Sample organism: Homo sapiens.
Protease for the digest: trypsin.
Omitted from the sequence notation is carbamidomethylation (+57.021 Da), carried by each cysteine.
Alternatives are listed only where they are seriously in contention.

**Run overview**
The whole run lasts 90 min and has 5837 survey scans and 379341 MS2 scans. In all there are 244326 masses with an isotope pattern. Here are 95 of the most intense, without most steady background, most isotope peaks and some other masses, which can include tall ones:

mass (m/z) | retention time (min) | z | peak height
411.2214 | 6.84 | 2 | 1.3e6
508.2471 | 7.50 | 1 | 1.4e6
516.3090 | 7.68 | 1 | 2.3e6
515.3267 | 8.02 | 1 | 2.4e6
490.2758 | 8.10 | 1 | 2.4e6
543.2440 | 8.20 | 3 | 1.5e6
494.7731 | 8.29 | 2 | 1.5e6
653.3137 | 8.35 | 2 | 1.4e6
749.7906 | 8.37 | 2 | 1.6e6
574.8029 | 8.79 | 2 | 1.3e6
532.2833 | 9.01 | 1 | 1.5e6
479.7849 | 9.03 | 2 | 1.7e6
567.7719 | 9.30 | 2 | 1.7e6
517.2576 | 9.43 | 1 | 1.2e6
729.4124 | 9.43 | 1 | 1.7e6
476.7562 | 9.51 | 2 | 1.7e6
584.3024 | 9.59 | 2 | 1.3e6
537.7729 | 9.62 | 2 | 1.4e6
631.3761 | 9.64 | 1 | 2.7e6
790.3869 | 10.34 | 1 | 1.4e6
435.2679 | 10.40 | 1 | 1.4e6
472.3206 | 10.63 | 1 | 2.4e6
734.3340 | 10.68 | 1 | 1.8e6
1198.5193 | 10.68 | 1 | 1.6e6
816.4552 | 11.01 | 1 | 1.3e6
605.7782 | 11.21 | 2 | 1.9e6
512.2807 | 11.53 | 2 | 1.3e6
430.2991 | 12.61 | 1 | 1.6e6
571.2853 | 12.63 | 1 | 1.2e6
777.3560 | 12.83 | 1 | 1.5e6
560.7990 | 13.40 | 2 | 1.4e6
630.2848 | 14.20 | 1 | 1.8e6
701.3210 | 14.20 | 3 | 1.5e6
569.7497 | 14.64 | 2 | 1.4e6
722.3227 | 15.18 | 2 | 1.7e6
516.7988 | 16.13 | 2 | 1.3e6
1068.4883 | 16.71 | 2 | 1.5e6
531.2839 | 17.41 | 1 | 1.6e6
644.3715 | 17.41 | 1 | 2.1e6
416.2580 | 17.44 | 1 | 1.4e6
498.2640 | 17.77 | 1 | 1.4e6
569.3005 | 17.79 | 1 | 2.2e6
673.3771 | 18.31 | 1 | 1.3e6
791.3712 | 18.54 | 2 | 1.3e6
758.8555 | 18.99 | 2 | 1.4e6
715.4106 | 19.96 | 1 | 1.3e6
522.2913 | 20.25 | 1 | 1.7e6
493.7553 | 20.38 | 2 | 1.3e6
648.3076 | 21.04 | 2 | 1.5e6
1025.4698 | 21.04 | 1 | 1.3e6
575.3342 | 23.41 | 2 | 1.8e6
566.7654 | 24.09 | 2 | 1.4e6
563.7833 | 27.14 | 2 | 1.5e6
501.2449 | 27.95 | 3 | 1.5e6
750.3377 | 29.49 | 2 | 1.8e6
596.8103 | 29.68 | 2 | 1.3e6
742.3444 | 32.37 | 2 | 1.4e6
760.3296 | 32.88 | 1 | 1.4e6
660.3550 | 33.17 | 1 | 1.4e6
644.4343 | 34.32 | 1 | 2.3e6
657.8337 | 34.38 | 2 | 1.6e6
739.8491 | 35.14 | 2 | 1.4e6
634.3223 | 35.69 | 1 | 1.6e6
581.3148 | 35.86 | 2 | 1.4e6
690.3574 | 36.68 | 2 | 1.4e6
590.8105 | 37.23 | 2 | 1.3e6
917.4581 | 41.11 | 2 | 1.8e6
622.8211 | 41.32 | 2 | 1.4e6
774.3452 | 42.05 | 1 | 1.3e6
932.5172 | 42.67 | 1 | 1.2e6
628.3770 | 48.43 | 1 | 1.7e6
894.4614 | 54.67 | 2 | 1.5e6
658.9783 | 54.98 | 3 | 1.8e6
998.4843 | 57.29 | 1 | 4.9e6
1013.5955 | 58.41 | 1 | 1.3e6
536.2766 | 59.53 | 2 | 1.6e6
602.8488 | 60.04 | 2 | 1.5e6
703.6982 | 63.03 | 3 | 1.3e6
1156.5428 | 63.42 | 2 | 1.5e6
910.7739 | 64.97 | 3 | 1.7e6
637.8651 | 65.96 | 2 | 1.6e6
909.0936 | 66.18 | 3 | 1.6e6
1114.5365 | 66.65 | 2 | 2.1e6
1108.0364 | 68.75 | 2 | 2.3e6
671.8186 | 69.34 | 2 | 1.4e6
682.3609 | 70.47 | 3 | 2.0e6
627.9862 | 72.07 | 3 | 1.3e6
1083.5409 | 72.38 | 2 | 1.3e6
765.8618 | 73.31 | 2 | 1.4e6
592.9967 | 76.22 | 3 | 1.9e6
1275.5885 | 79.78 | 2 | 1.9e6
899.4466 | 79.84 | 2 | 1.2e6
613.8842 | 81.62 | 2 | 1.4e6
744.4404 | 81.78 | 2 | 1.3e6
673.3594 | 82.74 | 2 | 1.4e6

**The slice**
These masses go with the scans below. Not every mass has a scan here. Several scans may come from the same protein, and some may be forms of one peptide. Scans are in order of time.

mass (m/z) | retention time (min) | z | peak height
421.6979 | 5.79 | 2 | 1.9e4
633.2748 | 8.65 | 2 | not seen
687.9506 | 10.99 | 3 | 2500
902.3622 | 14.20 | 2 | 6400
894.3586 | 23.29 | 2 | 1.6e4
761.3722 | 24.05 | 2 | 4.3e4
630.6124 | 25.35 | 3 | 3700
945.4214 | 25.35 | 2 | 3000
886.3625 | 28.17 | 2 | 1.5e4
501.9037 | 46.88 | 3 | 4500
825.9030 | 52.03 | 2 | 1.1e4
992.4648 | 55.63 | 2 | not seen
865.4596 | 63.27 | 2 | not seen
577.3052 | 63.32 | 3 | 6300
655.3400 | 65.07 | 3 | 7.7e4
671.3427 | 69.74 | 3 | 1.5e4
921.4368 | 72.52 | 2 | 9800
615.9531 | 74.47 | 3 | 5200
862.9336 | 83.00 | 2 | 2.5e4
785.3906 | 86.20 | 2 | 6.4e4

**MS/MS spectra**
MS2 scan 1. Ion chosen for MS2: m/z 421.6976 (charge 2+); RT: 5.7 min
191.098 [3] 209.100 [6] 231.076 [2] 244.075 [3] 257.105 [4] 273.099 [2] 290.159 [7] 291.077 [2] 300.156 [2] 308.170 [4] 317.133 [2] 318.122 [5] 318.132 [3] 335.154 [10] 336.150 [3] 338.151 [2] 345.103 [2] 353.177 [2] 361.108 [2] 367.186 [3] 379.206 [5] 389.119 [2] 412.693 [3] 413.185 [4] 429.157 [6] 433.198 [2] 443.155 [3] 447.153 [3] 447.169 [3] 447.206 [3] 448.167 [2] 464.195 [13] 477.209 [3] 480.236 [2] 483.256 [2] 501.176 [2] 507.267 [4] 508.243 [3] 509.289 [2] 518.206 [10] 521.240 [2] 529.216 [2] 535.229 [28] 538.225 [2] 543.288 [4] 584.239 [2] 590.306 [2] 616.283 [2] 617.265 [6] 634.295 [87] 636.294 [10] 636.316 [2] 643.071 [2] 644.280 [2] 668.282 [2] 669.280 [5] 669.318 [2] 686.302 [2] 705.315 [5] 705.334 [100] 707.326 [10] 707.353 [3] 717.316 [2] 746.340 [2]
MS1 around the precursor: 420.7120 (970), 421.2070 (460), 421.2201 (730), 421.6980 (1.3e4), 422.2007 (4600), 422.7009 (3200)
Best candidate: HAVAECR - 99%
Annotated peaks: y2 = 335.154 | y3 = 464.195 | y4 = 535.229 | y5 = 634.295 | y6 = 705.334 | y6++ = 353.177 | b2 = 209.100 | b3 = 308.170 | b4 = 379.206 | b5 = 508.243 | b6 = 668.282 | y2-NH3 = 318.122 | y3-NH3 = 447.169 | y4-NH3 = 518.206 | y5-H2O = 616.283 | y5-NH3 = 617.265 | b3-H2O = 290.159 | precursor-H2O++ = 412.693 | precursor-NH3++ = 413.185 | internal-VAE = 300.156

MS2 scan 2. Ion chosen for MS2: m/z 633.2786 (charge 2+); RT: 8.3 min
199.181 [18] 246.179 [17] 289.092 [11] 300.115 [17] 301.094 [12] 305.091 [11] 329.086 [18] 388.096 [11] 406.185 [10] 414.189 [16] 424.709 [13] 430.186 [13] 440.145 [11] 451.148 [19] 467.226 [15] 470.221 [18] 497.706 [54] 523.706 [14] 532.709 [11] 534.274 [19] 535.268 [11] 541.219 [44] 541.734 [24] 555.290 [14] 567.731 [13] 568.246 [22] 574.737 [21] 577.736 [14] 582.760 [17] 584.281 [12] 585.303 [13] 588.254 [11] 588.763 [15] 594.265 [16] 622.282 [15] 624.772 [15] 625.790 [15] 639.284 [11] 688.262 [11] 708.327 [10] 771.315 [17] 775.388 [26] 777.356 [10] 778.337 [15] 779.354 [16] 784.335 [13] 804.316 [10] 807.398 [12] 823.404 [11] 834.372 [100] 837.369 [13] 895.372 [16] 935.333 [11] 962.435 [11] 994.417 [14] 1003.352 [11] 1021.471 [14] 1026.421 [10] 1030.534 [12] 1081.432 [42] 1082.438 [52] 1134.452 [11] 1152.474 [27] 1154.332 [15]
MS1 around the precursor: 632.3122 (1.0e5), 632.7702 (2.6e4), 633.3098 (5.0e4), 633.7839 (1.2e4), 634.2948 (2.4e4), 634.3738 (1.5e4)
Best candidate: LASCGQDCQVK - 99%
Annotated peaks: y2 = 246.179 | y4 = 534.274 | y6 = 777.356 | y7 = 834.372 | y8 = 994.417 | y8++ = 497.706 | y9 = 1081.432 | y9++ = 541.219 | y10 = 1152.474 | y9-NH3++ = 532.709 | y10-H2O = 1134.452 | y10-H2O++ = 567.731 | b9-NH3 = 1003.352 | precursor-NH3++ = 624.772 | internal-SCG = 305.091 | y9 isotope = 1082.438

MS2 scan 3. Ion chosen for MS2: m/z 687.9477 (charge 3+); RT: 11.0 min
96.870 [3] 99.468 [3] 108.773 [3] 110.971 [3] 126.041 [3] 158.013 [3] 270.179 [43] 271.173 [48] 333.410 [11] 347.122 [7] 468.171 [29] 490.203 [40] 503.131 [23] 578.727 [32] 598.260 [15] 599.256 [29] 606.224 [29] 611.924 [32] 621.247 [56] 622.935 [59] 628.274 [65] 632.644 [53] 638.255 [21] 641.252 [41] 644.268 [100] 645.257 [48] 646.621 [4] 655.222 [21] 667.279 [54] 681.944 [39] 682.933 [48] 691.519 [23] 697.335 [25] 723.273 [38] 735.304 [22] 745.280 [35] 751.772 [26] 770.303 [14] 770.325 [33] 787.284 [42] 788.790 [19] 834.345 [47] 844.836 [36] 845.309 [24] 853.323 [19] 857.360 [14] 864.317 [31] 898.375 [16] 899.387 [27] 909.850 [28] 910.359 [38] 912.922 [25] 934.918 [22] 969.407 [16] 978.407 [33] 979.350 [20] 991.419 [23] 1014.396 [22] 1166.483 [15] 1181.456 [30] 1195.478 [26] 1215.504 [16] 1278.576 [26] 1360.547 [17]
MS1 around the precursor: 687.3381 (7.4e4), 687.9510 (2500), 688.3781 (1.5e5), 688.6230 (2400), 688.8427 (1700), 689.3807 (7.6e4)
Best candidate: DKLESEM(ox)EDAYHEHQAN - 99%
Annotated peaks: y5 = 598.260 | y6 = 735.304 | y7 = 898.375 | y8 = 969.407 | y11 = 1360.547 | y12++ = 745.280 | y13++ = 788.790 | y14++ = 853.323 | y15++ = 909.850 | b8 = 978.407 | y10-H2O = 1195.478 | precursor-H2O+++ = 681.944 | y15++ isotope = 910.359

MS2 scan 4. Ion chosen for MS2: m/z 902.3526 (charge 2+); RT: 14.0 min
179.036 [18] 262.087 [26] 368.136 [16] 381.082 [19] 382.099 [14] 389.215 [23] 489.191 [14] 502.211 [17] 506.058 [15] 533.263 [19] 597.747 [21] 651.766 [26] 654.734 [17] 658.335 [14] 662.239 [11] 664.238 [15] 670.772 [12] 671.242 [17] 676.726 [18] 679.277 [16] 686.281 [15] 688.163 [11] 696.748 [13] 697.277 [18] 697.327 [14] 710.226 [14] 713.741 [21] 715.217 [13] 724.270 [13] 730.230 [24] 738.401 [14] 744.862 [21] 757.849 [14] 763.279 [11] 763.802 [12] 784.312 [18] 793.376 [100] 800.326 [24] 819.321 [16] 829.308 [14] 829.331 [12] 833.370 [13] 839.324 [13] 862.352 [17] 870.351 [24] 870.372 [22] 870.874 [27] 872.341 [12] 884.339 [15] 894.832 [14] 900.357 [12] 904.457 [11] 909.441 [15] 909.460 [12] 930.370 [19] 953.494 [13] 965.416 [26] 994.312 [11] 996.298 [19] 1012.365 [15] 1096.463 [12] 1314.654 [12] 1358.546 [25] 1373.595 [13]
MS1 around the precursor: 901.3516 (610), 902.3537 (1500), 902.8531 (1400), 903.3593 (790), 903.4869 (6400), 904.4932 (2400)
Best candidate: M(ox)GGGGAM(ox)NMGDPYGSGGQK - 80%
Annotated peaks: y4 = 389.215 | y6 = 533.263 | y8 = 793.376 | y10 = 965.416 | y11 = 1096.463 | y13++ = 679.277 | y17++ = 800.326 | b3 = 262.087 | y13-NH3++ = 670.772 | b11-NH3 = 994.312 | precursor-CH4SO++ = 870.351

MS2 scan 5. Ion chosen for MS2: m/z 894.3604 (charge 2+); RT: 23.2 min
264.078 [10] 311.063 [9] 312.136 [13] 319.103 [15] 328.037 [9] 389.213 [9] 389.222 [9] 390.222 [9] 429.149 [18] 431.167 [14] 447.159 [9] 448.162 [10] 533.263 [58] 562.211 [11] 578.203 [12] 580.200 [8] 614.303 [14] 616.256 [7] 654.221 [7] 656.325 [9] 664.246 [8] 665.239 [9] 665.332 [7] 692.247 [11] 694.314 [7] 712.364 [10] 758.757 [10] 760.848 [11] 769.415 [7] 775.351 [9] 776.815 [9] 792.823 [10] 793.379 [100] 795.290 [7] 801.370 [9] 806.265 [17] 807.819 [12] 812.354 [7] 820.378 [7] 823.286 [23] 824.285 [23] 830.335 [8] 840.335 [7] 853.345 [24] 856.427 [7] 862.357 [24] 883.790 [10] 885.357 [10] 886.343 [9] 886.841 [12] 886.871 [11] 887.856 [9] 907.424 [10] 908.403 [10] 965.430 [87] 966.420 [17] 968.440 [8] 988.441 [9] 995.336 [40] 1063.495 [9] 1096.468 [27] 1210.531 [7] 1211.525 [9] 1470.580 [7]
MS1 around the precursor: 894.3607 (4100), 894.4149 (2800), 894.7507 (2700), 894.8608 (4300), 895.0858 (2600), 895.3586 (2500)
Best candidate: M(ox)GGGGAMNMGDPYGSGGQK - 75%; else MGGGGAM(ox)NMGDPYGSGGQK - 20%
Annotated peaks, assuming the first: y4 = 389.213 | y6 = 533.263 | y8 = 793.379 | y9 = 908.403 | y10 = 965.430 | y11 = 1096.468 | b4 = 319.103 | b6 = 447.159 | b7 = 578.203 | b8 = 692.247 | b9 = 823.286 | b11 = 995.336 | b6-H2O = 429.149 | b9-NH3 = 806.265 | a8 = 664.246 | a9 = 795.290 | precursor-CH4SO++ = 862.357 | precursor-H2O++ = 885.357 | b9 isotope = 824.285

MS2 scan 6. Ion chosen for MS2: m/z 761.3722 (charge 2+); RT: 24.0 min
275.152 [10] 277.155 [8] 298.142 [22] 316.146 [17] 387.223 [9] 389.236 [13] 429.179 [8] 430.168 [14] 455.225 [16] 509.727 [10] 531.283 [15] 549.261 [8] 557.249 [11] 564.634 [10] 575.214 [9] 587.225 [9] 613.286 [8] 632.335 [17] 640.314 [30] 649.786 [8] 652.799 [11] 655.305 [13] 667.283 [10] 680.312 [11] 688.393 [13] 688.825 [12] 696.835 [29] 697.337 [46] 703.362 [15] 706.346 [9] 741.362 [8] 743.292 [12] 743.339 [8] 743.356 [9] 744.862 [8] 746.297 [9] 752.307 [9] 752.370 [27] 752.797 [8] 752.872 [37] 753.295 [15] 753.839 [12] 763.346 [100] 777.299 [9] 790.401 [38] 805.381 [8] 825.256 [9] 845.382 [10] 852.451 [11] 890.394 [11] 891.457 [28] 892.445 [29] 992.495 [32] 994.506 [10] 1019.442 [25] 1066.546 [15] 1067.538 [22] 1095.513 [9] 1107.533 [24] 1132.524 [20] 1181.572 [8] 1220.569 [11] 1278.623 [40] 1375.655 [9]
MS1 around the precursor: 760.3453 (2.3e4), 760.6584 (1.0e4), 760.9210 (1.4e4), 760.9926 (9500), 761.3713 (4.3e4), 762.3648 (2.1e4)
Best candidate: LSDVDTTSATDIQR - 99%
Annotated peaks: y4 = 531.283 | y5 = 632.335 | y6 = 703.362 | y7 = 790.401 | y8 = 891.457 | y9 = 992.495 | y10 = 1107.533 | b3 = 316.146 | b9 = 890.394 | y12-NH3++ = 652.799 | b3-H2O = 298.142 | b6-H2O = 613.286 | precursor-H2O++ = 752.370 | precursor-NH3++ = 752.872

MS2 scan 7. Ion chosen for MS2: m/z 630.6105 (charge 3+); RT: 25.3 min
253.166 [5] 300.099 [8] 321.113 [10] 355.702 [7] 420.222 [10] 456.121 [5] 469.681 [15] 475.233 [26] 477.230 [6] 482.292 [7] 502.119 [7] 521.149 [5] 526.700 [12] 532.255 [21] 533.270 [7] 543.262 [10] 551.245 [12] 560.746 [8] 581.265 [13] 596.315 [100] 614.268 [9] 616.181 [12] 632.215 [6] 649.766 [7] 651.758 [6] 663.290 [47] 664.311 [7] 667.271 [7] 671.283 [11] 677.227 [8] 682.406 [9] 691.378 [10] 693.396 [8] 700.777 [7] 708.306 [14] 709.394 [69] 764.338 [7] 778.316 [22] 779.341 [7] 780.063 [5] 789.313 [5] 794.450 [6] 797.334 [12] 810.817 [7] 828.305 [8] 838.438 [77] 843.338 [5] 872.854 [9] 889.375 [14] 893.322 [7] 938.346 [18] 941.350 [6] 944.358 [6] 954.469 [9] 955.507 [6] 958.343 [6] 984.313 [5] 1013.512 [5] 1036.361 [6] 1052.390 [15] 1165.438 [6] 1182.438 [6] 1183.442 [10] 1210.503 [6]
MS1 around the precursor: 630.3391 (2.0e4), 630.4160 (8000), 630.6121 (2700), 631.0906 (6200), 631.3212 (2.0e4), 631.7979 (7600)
Best candidate: LRPNDIENCDMGPCAK - 99%
Annotated peaks: y4 = 475.233 | y5 = 532.255 | y6 = 663.290 | y7 = 778.316 | y8 = 938.346 | y8++ = 469.681 | y9 = 1052.390 | y9++ = 526.700 | y14++ = 810.817 | b5 = 596.315 | b6 = 709.394 | b7 = 838.438 | b10++ = 614.268 | b12++ = 708.306 | b2-NH3 = 253.166 | b6-H2O = 691.378 | b10-NH3 = 1210.503 | b11-NH3++ = 671.283 | internal-NCDM = 521.149

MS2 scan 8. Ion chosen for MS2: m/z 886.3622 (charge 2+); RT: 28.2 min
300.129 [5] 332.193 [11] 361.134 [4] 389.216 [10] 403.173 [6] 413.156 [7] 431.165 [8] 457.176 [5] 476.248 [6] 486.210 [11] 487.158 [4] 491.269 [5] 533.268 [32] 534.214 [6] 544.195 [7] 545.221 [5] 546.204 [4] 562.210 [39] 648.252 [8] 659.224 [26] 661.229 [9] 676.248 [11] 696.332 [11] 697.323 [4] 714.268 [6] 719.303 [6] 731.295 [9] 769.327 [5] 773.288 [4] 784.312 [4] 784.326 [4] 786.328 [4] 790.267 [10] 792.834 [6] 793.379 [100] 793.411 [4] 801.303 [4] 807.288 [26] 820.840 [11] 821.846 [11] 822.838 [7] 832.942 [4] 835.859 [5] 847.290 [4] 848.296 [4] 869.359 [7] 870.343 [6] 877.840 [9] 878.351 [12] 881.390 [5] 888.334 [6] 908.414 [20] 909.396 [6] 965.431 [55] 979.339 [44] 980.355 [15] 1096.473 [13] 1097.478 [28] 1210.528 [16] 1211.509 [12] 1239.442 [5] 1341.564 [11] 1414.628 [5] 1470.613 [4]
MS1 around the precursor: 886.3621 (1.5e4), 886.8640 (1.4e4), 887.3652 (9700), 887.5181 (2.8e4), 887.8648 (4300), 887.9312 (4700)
Best candidate: MGGGGAMNMGDPYGSGGQK - 99%
Annotated peaks: y3 = 332.193 | y4 = 389.216 | y5 = 476.248 | y6 = 533.268 | y7 = 696.332 | y8 = 793.379 | y9 = 908.414 | y10 = 965.431 | y11 = 1096.473 | y12 = 1210.528 | y13 = 1341.564 | y18++ = 820.840 | b6 = 431.165 | b7 = 562.210 | b8 = 676.248 | b9 = 807.288 | b11 = 979.339 | b13 = 1239.442 | b6-H2O = 413.156 | b7-H2O = 544.195 | b8-NH3 = 659.224 | b9-NH3 = 790.267 | b10-NH3 = 847.290 | a6 = 403.173 | a7 = 534.214 | precursor-NH3++ = 877.840 | b10-NH3 isotope = 848.296

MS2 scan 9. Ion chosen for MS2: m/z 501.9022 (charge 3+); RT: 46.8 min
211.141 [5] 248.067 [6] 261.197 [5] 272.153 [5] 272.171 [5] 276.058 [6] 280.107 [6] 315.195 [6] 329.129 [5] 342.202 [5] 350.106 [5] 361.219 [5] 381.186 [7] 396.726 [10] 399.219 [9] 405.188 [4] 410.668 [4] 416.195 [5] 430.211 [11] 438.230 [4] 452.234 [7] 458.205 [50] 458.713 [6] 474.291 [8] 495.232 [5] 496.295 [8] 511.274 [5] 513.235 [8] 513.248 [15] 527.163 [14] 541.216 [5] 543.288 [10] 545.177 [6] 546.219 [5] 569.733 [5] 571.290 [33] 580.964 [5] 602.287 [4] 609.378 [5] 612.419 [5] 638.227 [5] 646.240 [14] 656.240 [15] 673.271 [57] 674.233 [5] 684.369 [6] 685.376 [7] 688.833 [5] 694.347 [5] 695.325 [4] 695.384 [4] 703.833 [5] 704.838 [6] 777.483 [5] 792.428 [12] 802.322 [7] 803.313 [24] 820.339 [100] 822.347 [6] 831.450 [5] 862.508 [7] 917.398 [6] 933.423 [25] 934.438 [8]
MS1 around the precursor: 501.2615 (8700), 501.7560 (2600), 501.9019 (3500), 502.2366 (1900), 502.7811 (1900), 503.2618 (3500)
Best candidate: PLSCLLFCDNHK - 99%
Annotated peaks: y4 = 513.248 | y5 = 673.271 | y6 = 820.339 | y6++ = 410.668 | y7 = 933.423 | y11++ = 703.833 | b2 = 211.141 | b4 = 458.205 | b5 = 571.290 | b6 = 684.369 | b7 = 831.450 | y3-NH3 = 381.186 | y4-H2O = 495.232 | y5-NH3 = 656.240 | y6-H2O = 802.322 | y6-NH3 = 803.313 | y11-NH3++ = 695.325 | a4 = 430.211 | internal-CDNH = 527.163

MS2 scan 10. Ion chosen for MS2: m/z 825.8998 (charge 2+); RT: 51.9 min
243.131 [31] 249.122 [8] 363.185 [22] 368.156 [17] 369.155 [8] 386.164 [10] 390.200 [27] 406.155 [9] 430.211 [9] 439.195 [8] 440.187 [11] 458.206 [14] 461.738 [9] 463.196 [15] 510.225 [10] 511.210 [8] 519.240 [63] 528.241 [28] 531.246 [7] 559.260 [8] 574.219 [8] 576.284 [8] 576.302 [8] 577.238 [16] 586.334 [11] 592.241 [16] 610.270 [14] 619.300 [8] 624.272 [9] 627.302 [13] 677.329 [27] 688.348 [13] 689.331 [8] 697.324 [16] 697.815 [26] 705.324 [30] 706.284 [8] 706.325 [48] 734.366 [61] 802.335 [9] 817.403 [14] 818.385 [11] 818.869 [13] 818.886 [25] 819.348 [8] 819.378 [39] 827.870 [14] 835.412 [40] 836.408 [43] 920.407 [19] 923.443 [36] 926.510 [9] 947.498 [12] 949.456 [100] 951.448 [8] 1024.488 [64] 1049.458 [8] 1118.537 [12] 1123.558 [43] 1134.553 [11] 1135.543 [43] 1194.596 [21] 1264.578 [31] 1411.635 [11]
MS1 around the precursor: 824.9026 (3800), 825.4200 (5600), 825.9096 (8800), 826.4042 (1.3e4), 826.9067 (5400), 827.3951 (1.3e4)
Best candidate: EQQAAVTSSIMQAMR - 90%
Annotated peaks: y7 = 836.408 | y8 = 923.443 | y9 = 1024.488 | y10 = 1123.558 | y11 = 1194.596 | b3 = 386.164 | b5 = 528.241 | b6 = 627.302 | y7-NH3 = 819.378 | y13-H2O++ = 688.348 | b3-H2O = 368.156 | b4-H2O = 439.195 | b5-H2O = 510.225 | b5-NH3 = 511.210

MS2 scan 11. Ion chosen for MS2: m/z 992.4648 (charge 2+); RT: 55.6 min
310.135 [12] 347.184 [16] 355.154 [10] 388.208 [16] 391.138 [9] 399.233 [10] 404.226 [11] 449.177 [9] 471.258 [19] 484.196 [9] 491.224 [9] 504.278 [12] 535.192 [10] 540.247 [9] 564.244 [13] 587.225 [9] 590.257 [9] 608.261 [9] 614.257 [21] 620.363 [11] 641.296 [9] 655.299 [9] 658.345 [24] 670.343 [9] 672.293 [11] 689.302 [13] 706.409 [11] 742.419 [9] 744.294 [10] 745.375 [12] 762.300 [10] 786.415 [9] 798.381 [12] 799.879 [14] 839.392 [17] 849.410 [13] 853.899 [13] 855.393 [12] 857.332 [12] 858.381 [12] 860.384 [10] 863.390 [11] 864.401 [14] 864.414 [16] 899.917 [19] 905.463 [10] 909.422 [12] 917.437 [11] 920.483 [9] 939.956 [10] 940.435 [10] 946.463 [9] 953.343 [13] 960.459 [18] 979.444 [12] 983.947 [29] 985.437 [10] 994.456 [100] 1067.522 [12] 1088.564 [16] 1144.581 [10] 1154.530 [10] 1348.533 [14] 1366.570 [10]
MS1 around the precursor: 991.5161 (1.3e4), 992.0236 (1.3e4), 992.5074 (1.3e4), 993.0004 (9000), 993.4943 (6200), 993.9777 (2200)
Best candidate: GEAPEMFTSESAQTFPVR - 35%
Annotated peaks: b4 = 355.154 | b5 = 484.196 | b7 = 762.300 | y15-NH3++ = 855.393 | b7-H2O = 744.294 | b13-NH3 = 1348.533 | precursor-NH3++ = 983.947

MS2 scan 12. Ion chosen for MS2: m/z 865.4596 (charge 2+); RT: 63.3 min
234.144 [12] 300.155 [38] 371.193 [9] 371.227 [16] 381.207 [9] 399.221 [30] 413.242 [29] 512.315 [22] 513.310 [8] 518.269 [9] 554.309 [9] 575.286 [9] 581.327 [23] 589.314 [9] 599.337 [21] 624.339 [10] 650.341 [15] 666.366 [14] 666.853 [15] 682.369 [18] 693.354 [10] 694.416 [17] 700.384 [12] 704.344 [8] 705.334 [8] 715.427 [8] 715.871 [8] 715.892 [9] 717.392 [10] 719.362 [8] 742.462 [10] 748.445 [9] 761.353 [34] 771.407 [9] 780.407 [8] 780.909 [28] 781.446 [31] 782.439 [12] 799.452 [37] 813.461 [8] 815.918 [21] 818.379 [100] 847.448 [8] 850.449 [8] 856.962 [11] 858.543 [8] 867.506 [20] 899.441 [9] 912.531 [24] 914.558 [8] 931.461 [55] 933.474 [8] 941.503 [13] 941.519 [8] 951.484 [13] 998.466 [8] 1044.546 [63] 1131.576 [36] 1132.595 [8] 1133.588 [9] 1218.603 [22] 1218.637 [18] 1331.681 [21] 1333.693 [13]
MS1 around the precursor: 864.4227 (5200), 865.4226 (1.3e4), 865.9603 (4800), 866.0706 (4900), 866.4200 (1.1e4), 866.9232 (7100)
Best candidate: VAEVLSSLLGGEGHFSK - 99%
Annotated peaks: y2 = 234.144 | y3 = 381.207 | y4 = 518.269 | y5 = 575.286 | y6 = 704.344 | y7 = 761.353 | y8 = 818.379 | y9 = 931.461 | y10 = 1044.546 | y11 = 1131.576 | y12 = 1218.603 | y13 = 1331.681 | y14++ = 715.892 | y15++ = 780.407 | y16++ = 815.918 | b3 = 300.155 | b4 = 399.221 | b5 = 512.315 | b6 = 599.337 | b8 = 799.452 | b9 = 912.531 | y15-H2O++ = 771.407 | b6-H2O = 581.327 | b8-H2O = 781.446 | a4 = 371.227 | precursor-NH3++ = 856.962

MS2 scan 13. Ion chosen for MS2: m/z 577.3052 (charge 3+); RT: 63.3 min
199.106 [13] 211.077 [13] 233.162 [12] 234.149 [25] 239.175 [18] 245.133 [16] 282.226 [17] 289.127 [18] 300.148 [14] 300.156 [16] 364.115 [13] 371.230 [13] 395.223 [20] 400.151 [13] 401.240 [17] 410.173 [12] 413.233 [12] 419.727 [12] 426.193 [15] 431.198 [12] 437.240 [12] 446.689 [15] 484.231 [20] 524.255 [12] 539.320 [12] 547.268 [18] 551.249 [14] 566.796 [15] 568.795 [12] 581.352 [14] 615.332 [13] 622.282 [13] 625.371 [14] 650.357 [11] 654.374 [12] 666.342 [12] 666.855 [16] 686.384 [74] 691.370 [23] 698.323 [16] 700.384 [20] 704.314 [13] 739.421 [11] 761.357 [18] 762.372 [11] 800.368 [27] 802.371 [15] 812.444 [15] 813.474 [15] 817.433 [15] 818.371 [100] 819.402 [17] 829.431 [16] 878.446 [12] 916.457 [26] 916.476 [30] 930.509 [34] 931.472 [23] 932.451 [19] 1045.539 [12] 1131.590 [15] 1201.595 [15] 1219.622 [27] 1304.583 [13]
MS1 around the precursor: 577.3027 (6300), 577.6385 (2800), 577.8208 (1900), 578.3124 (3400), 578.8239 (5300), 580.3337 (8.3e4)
The same neutral mass as scan 12, in a different charge state and at about the same time. Shared peaks include scan 12's b3, y2, y7, y8, y9 and y11.
Best candidate: VAEVLSSLLGGEGHFSK - 99%
Annotated peaks: y2 = 234.149 | y7 = 761.357 | y8 = 818.371 | y9 = 931.472 | y11 = 1131.590 | y13++ = 666.342 | b3 = 300.156 | b7 = 686.384 | y8-H2O = 800.368 | y12-NH3 = 1201.595 | internal-SLLG = 371.230 | internal-LSSL = 401.240

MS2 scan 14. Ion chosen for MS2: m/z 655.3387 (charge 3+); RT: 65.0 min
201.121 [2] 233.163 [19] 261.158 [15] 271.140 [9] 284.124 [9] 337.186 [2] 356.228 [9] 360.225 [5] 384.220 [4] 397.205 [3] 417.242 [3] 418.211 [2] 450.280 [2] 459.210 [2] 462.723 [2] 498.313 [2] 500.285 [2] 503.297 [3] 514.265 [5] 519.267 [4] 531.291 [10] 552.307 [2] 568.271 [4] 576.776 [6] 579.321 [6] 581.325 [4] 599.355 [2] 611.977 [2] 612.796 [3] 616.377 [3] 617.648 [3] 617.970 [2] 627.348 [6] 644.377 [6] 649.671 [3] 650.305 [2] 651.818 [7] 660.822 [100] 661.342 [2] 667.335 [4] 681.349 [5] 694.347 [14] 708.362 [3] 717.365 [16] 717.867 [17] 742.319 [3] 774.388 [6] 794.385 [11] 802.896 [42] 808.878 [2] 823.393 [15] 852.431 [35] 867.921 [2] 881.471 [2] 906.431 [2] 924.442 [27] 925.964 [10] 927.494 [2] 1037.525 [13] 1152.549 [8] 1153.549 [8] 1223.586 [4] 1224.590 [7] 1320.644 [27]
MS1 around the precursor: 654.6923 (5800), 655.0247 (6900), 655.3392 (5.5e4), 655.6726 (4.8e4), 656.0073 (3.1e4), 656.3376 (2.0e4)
Best candidate: LFVGNLPADITEDEFKR - 99%
Annotated peaks: y3 = 450.280 | y4 = 579.321 | y5 = 694.347 | y6 = 823.393 | y7 = 924.442 | y7++ = 462.723 | y8 = 1037.525 | y8++ = 519.267 | y9 = 1152.549 | y9++ = 576.776 | y10 = 1223.586 | y11 = 1320.644 | y11++ = 660.822 | y12++ = 717.365 | y13++ = 774.388 | y14++ = 802.896 | y15++ = 852.431 | y16++ = 925.964 | y16+++ = 617.648 | b2 = 261.158 | b3 = 360.225 | b4 = 417.242 | b5 = 531.291 | b6 = 644.377 | b9 = 927.494 | y7-H2O = 906.431 | y9-NH3++ = 568.271 | y11-H2O++ = 651.818 | y12-H2O++ = 708.362 | y14-NH3++ = 794.385 | b5-NH3 = 514.265 | b6-NH3 = 627.348 | a2 = 233.163 | a5 = 503.297 | a6 = 616.377 | precursor-NH3+++ = 649.671 | internal-VGN = 271.140 | internal-PAD = 284.124 | internal-VGNL = 384.220 | internal-LPAD = 397.205 | internal-DITE = 459.210 | y12++ isotope = 717.867 | y9 isotope = 1153.549

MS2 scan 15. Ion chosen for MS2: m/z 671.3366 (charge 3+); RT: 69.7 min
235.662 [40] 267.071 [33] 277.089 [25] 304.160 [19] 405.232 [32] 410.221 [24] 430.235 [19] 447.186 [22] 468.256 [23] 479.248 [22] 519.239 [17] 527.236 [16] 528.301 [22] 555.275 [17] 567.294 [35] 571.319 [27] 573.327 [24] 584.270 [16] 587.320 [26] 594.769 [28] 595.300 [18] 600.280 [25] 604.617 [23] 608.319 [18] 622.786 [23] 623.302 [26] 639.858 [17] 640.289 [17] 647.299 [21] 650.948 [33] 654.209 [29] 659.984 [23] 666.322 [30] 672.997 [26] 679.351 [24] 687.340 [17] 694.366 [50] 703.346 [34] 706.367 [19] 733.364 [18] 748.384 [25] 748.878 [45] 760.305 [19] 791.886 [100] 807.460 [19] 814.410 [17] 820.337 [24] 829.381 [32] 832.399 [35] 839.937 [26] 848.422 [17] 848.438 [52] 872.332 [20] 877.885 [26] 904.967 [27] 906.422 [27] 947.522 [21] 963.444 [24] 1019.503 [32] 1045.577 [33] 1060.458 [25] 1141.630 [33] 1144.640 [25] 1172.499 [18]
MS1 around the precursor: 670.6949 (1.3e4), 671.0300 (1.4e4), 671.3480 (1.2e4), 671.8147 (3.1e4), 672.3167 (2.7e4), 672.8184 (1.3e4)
Best candidate: LAHSWVLQNMENWVER - 99%
Annotated peaks: y2 = 304.160 | y5 = 703.346 | y6 = 832.399 | y7 = 963.444 | b5 = 595.300 | b6 = 694.366 | b7 = 807.460 | b8++ = 468.256 | y8-NH3 = 1060.458 | y9-NH3++ = 594.769

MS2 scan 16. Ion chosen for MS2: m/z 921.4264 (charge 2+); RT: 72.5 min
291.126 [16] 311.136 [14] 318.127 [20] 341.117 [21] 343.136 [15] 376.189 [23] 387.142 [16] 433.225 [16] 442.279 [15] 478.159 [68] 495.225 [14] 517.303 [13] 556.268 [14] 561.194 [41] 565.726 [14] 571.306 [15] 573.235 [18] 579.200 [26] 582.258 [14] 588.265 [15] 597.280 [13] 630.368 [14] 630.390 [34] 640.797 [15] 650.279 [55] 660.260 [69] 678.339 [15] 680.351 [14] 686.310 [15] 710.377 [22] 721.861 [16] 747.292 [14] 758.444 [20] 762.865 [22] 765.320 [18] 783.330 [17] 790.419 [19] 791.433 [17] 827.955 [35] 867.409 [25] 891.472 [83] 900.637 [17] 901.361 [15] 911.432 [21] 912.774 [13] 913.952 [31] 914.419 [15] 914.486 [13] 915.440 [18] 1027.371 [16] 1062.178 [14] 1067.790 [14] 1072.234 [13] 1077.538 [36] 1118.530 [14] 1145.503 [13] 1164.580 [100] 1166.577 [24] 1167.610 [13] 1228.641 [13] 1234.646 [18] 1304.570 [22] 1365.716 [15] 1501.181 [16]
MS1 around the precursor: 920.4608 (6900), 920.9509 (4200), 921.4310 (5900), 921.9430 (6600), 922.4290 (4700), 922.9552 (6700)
Best candidate: MWCTVSWTCLQTIR - 99%
Annotated peaks: y4 = 517.303 | y5 = 630.390 | y6 = 790.419 | y7 = 891.472 | y8 = 1077.538 | y9 = 1164.580 | y12++ = 762.865 | b2 = 318.127 | b3 = 478.159 | b4 = 579.200 | b6 = 765.320 | b4-H2O = 561.194 | b5-H2O = 660.260 | b6-H2O = 747.292

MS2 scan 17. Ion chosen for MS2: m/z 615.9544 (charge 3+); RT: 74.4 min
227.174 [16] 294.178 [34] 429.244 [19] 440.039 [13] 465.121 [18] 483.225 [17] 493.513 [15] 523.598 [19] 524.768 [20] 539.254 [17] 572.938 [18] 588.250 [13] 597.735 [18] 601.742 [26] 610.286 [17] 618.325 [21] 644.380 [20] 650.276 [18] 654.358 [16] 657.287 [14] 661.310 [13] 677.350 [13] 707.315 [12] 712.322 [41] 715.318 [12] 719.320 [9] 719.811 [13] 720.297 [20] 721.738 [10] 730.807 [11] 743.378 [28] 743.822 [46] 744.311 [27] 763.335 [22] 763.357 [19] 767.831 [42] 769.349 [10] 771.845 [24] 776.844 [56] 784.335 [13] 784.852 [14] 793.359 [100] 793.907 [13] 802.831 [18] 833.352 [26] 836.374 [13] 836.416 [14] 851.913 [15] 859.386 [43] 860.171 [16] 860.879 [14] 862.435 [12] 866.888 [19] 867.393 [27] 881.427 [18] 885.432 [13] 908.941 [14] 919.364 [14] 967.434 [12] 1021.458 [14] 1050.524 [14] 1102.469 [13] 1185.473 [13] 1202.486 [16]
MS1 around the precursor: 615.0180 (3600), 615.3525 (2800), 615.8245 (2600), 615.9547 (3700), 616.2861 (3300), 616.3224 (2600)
Best candidate: LFVGNLPADITEDEFK, carrying a calcium ion in place of two protons (+37.947 Da) at an undetermined site - 40%
Annotated peaks: y2 = 294.178 | y7 = 881.427 | y10 = 1202.486 | y10++ = 601.742 | y12++ = 715.318 | y13++ = 743.822 | y14++ = 793.359 | y15++ = 866.888 | b6 = 644.380 | y5-NH3 = 650.276 | y10-NH3 = 1185.473 | y14-NH3++ = 784.852 | precursor-NH3+++ = 610.286 | y15++ isotope = 867.393

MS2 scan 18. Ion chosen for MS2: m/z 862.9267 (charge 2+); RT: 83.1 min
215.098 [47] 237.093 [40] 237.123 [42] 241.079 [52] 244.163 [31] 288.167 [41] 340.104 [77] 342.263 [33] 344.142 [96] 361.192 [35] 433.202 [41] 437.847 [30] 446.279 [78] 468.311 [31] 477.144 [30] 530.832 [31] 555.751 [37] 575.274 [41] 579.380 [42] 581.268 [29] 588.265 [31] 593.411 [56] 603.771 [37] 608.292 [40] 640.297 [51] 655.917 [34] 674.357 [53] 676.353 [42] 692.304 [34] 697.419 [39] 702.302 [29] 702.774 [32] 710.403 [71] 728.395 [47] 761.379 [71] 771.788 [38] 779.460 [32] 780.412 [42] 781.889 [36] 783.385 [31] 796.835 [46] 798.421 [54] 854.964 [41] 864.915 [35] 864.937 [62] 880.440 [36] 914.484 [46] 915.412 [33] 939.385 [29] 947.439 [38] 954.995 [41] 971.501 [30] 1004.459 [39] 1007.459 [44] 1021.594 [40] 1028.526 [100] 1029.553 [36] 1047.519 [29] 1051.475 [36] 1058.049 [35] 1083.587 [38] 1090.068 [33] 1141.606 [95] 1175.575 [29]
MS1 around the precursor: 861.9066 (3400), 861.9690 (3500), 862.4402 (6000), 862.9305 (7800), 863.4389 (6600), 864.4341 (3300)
Best candidate: NLSPYVSNELLEEAF - 65%
Annotated peaks: y2 = 237.123 | y5 = 608.292 | y9 = 1051.475 | b5 = 575.274 | b6 = 674.357 | b7 = 761.379 | b9 = 1004.459 | y8-NH3 = 947.439

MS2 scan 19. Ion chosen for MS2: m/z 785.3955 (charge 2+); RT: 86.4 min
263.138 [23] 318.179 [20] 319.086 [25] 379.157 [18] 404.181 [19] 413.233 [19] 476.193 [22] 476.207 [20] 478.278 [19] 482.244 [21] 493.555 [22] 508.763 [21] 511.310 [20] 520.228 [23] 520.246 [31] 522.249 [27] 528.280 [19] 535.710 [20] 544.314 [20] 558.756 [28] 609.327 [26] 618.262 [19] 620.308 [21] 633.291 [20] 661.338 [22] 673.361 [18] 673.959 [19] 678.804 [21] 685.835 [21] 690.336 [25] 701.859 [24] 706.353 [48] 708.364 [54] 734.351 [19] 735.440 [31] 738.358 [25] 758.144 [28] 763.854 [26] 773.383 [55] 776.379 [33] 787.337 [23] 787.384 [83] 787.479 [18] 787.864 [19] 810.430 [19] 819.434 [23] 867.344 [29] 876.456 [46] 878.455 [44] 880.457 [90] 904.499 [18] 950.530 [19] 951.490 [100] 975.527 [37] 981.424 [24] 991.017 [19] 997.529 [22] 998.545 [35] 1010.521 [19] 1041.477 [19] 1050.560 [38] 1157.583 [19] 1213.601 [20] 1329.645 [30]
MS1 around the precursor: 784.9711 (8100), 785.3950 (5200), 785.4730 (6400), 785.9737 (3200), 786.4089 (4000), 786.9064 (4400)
Best candidate: GLADYVAATFDIWK - 90%
Annotated peaks: y5 = 708.364 | y7 = 880.457 | y8 = 951.490 | y9 = 1050.560 | y10 = 1213.601 | b5 = 520.246 | b7 = 690.336

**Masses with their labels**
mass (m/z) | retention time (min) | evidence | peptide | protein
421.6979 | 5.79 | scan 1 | HAVAECR | DNPEP
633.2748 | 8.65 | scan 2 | LASCGQDCQVK | WDSUB1
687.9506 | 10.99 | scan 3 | DKLESEM(ox)EDAYHEHQAN | SFPQ
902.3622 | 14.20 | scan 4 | M(ox)GGGGAM(ox)NMGDPYGSGGQK (uncertain) | SFPQ, if the peptide is right
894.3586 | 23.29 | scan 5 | M(ox)GGGGAMNMGDPYGSGGQK (site uncertain) | SFPQ
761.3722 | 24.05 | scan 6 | LSDVDTTSATDIQR | FASTKD2
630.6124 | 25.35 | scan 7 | LRPNDIENCDMGPCAK | THSD4
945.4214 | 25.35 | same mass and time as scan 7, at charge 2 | LRPNDIENCDMGPCAK | THSD4
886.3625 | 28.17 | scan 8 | MGGGGAMNMGDPYGSGGQK | SFPQ
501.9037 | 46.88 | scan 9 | PLSCLLFCDNHK | EDC4
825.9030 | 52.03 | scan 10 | EQQAAVTSSIMQAMR | EDC4
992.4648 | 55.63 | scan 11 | GEAPEMFTSESAQTFPVR (only a guess) | THSD4, if the peptide is right
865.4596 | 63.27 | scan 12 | VAEVLSSLLGGEGHFSK | FASTKD2
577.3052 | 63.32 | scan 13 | VAEVLSSLLGGEGHFSK | FASTKD2
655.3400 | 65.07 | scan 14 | LFVGNLPADITEDEFKR | SFPQ
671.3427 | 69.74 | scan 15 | LAHSWVLQNMENWVER | USP34
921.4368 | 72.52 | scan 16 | MWCTVSWTCLQTIR | EDC4
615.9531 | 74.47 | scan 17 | LFVGNLPADITEDEFK plus a calcium ion in place of two protons (+37.947 Da), site not determined (only a guess) | SFPQ, if the peptide is right
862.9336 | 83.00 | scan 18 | NLSPYVSNELLEEAF (uncertain) | SFPQ, if the peptide is right
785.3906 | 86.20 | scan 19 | GLADYVAATFDIWK | FASTKD2

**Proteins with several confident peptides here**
- Scans 3, 5, 8 and 14: 3 peptides of Splicing factor, proline- and glutamine-rich (SFPQ, P23246). These scans cover residues 299-315, 517-533 and 612-630 of its 707 residues. Scans 4, 17 and 18 may belong here too.
- Scans 6, 12, 13 and 19: 3 peptides of FAST kinase domain-containing protein 2, mitochondrial (FASTKD2, Q9NYY8). These scans cover residues 402-415, 578-594 and 620-633 of its 710 residues.
- Scans 9, 10 and 16: 3 peptides of Enhancer of mRNA-decapping protein 4 (EDC4, Q6P2E9). These scans cover residues 347-358, 382-395 and 1233-1247 of its 1401 residues.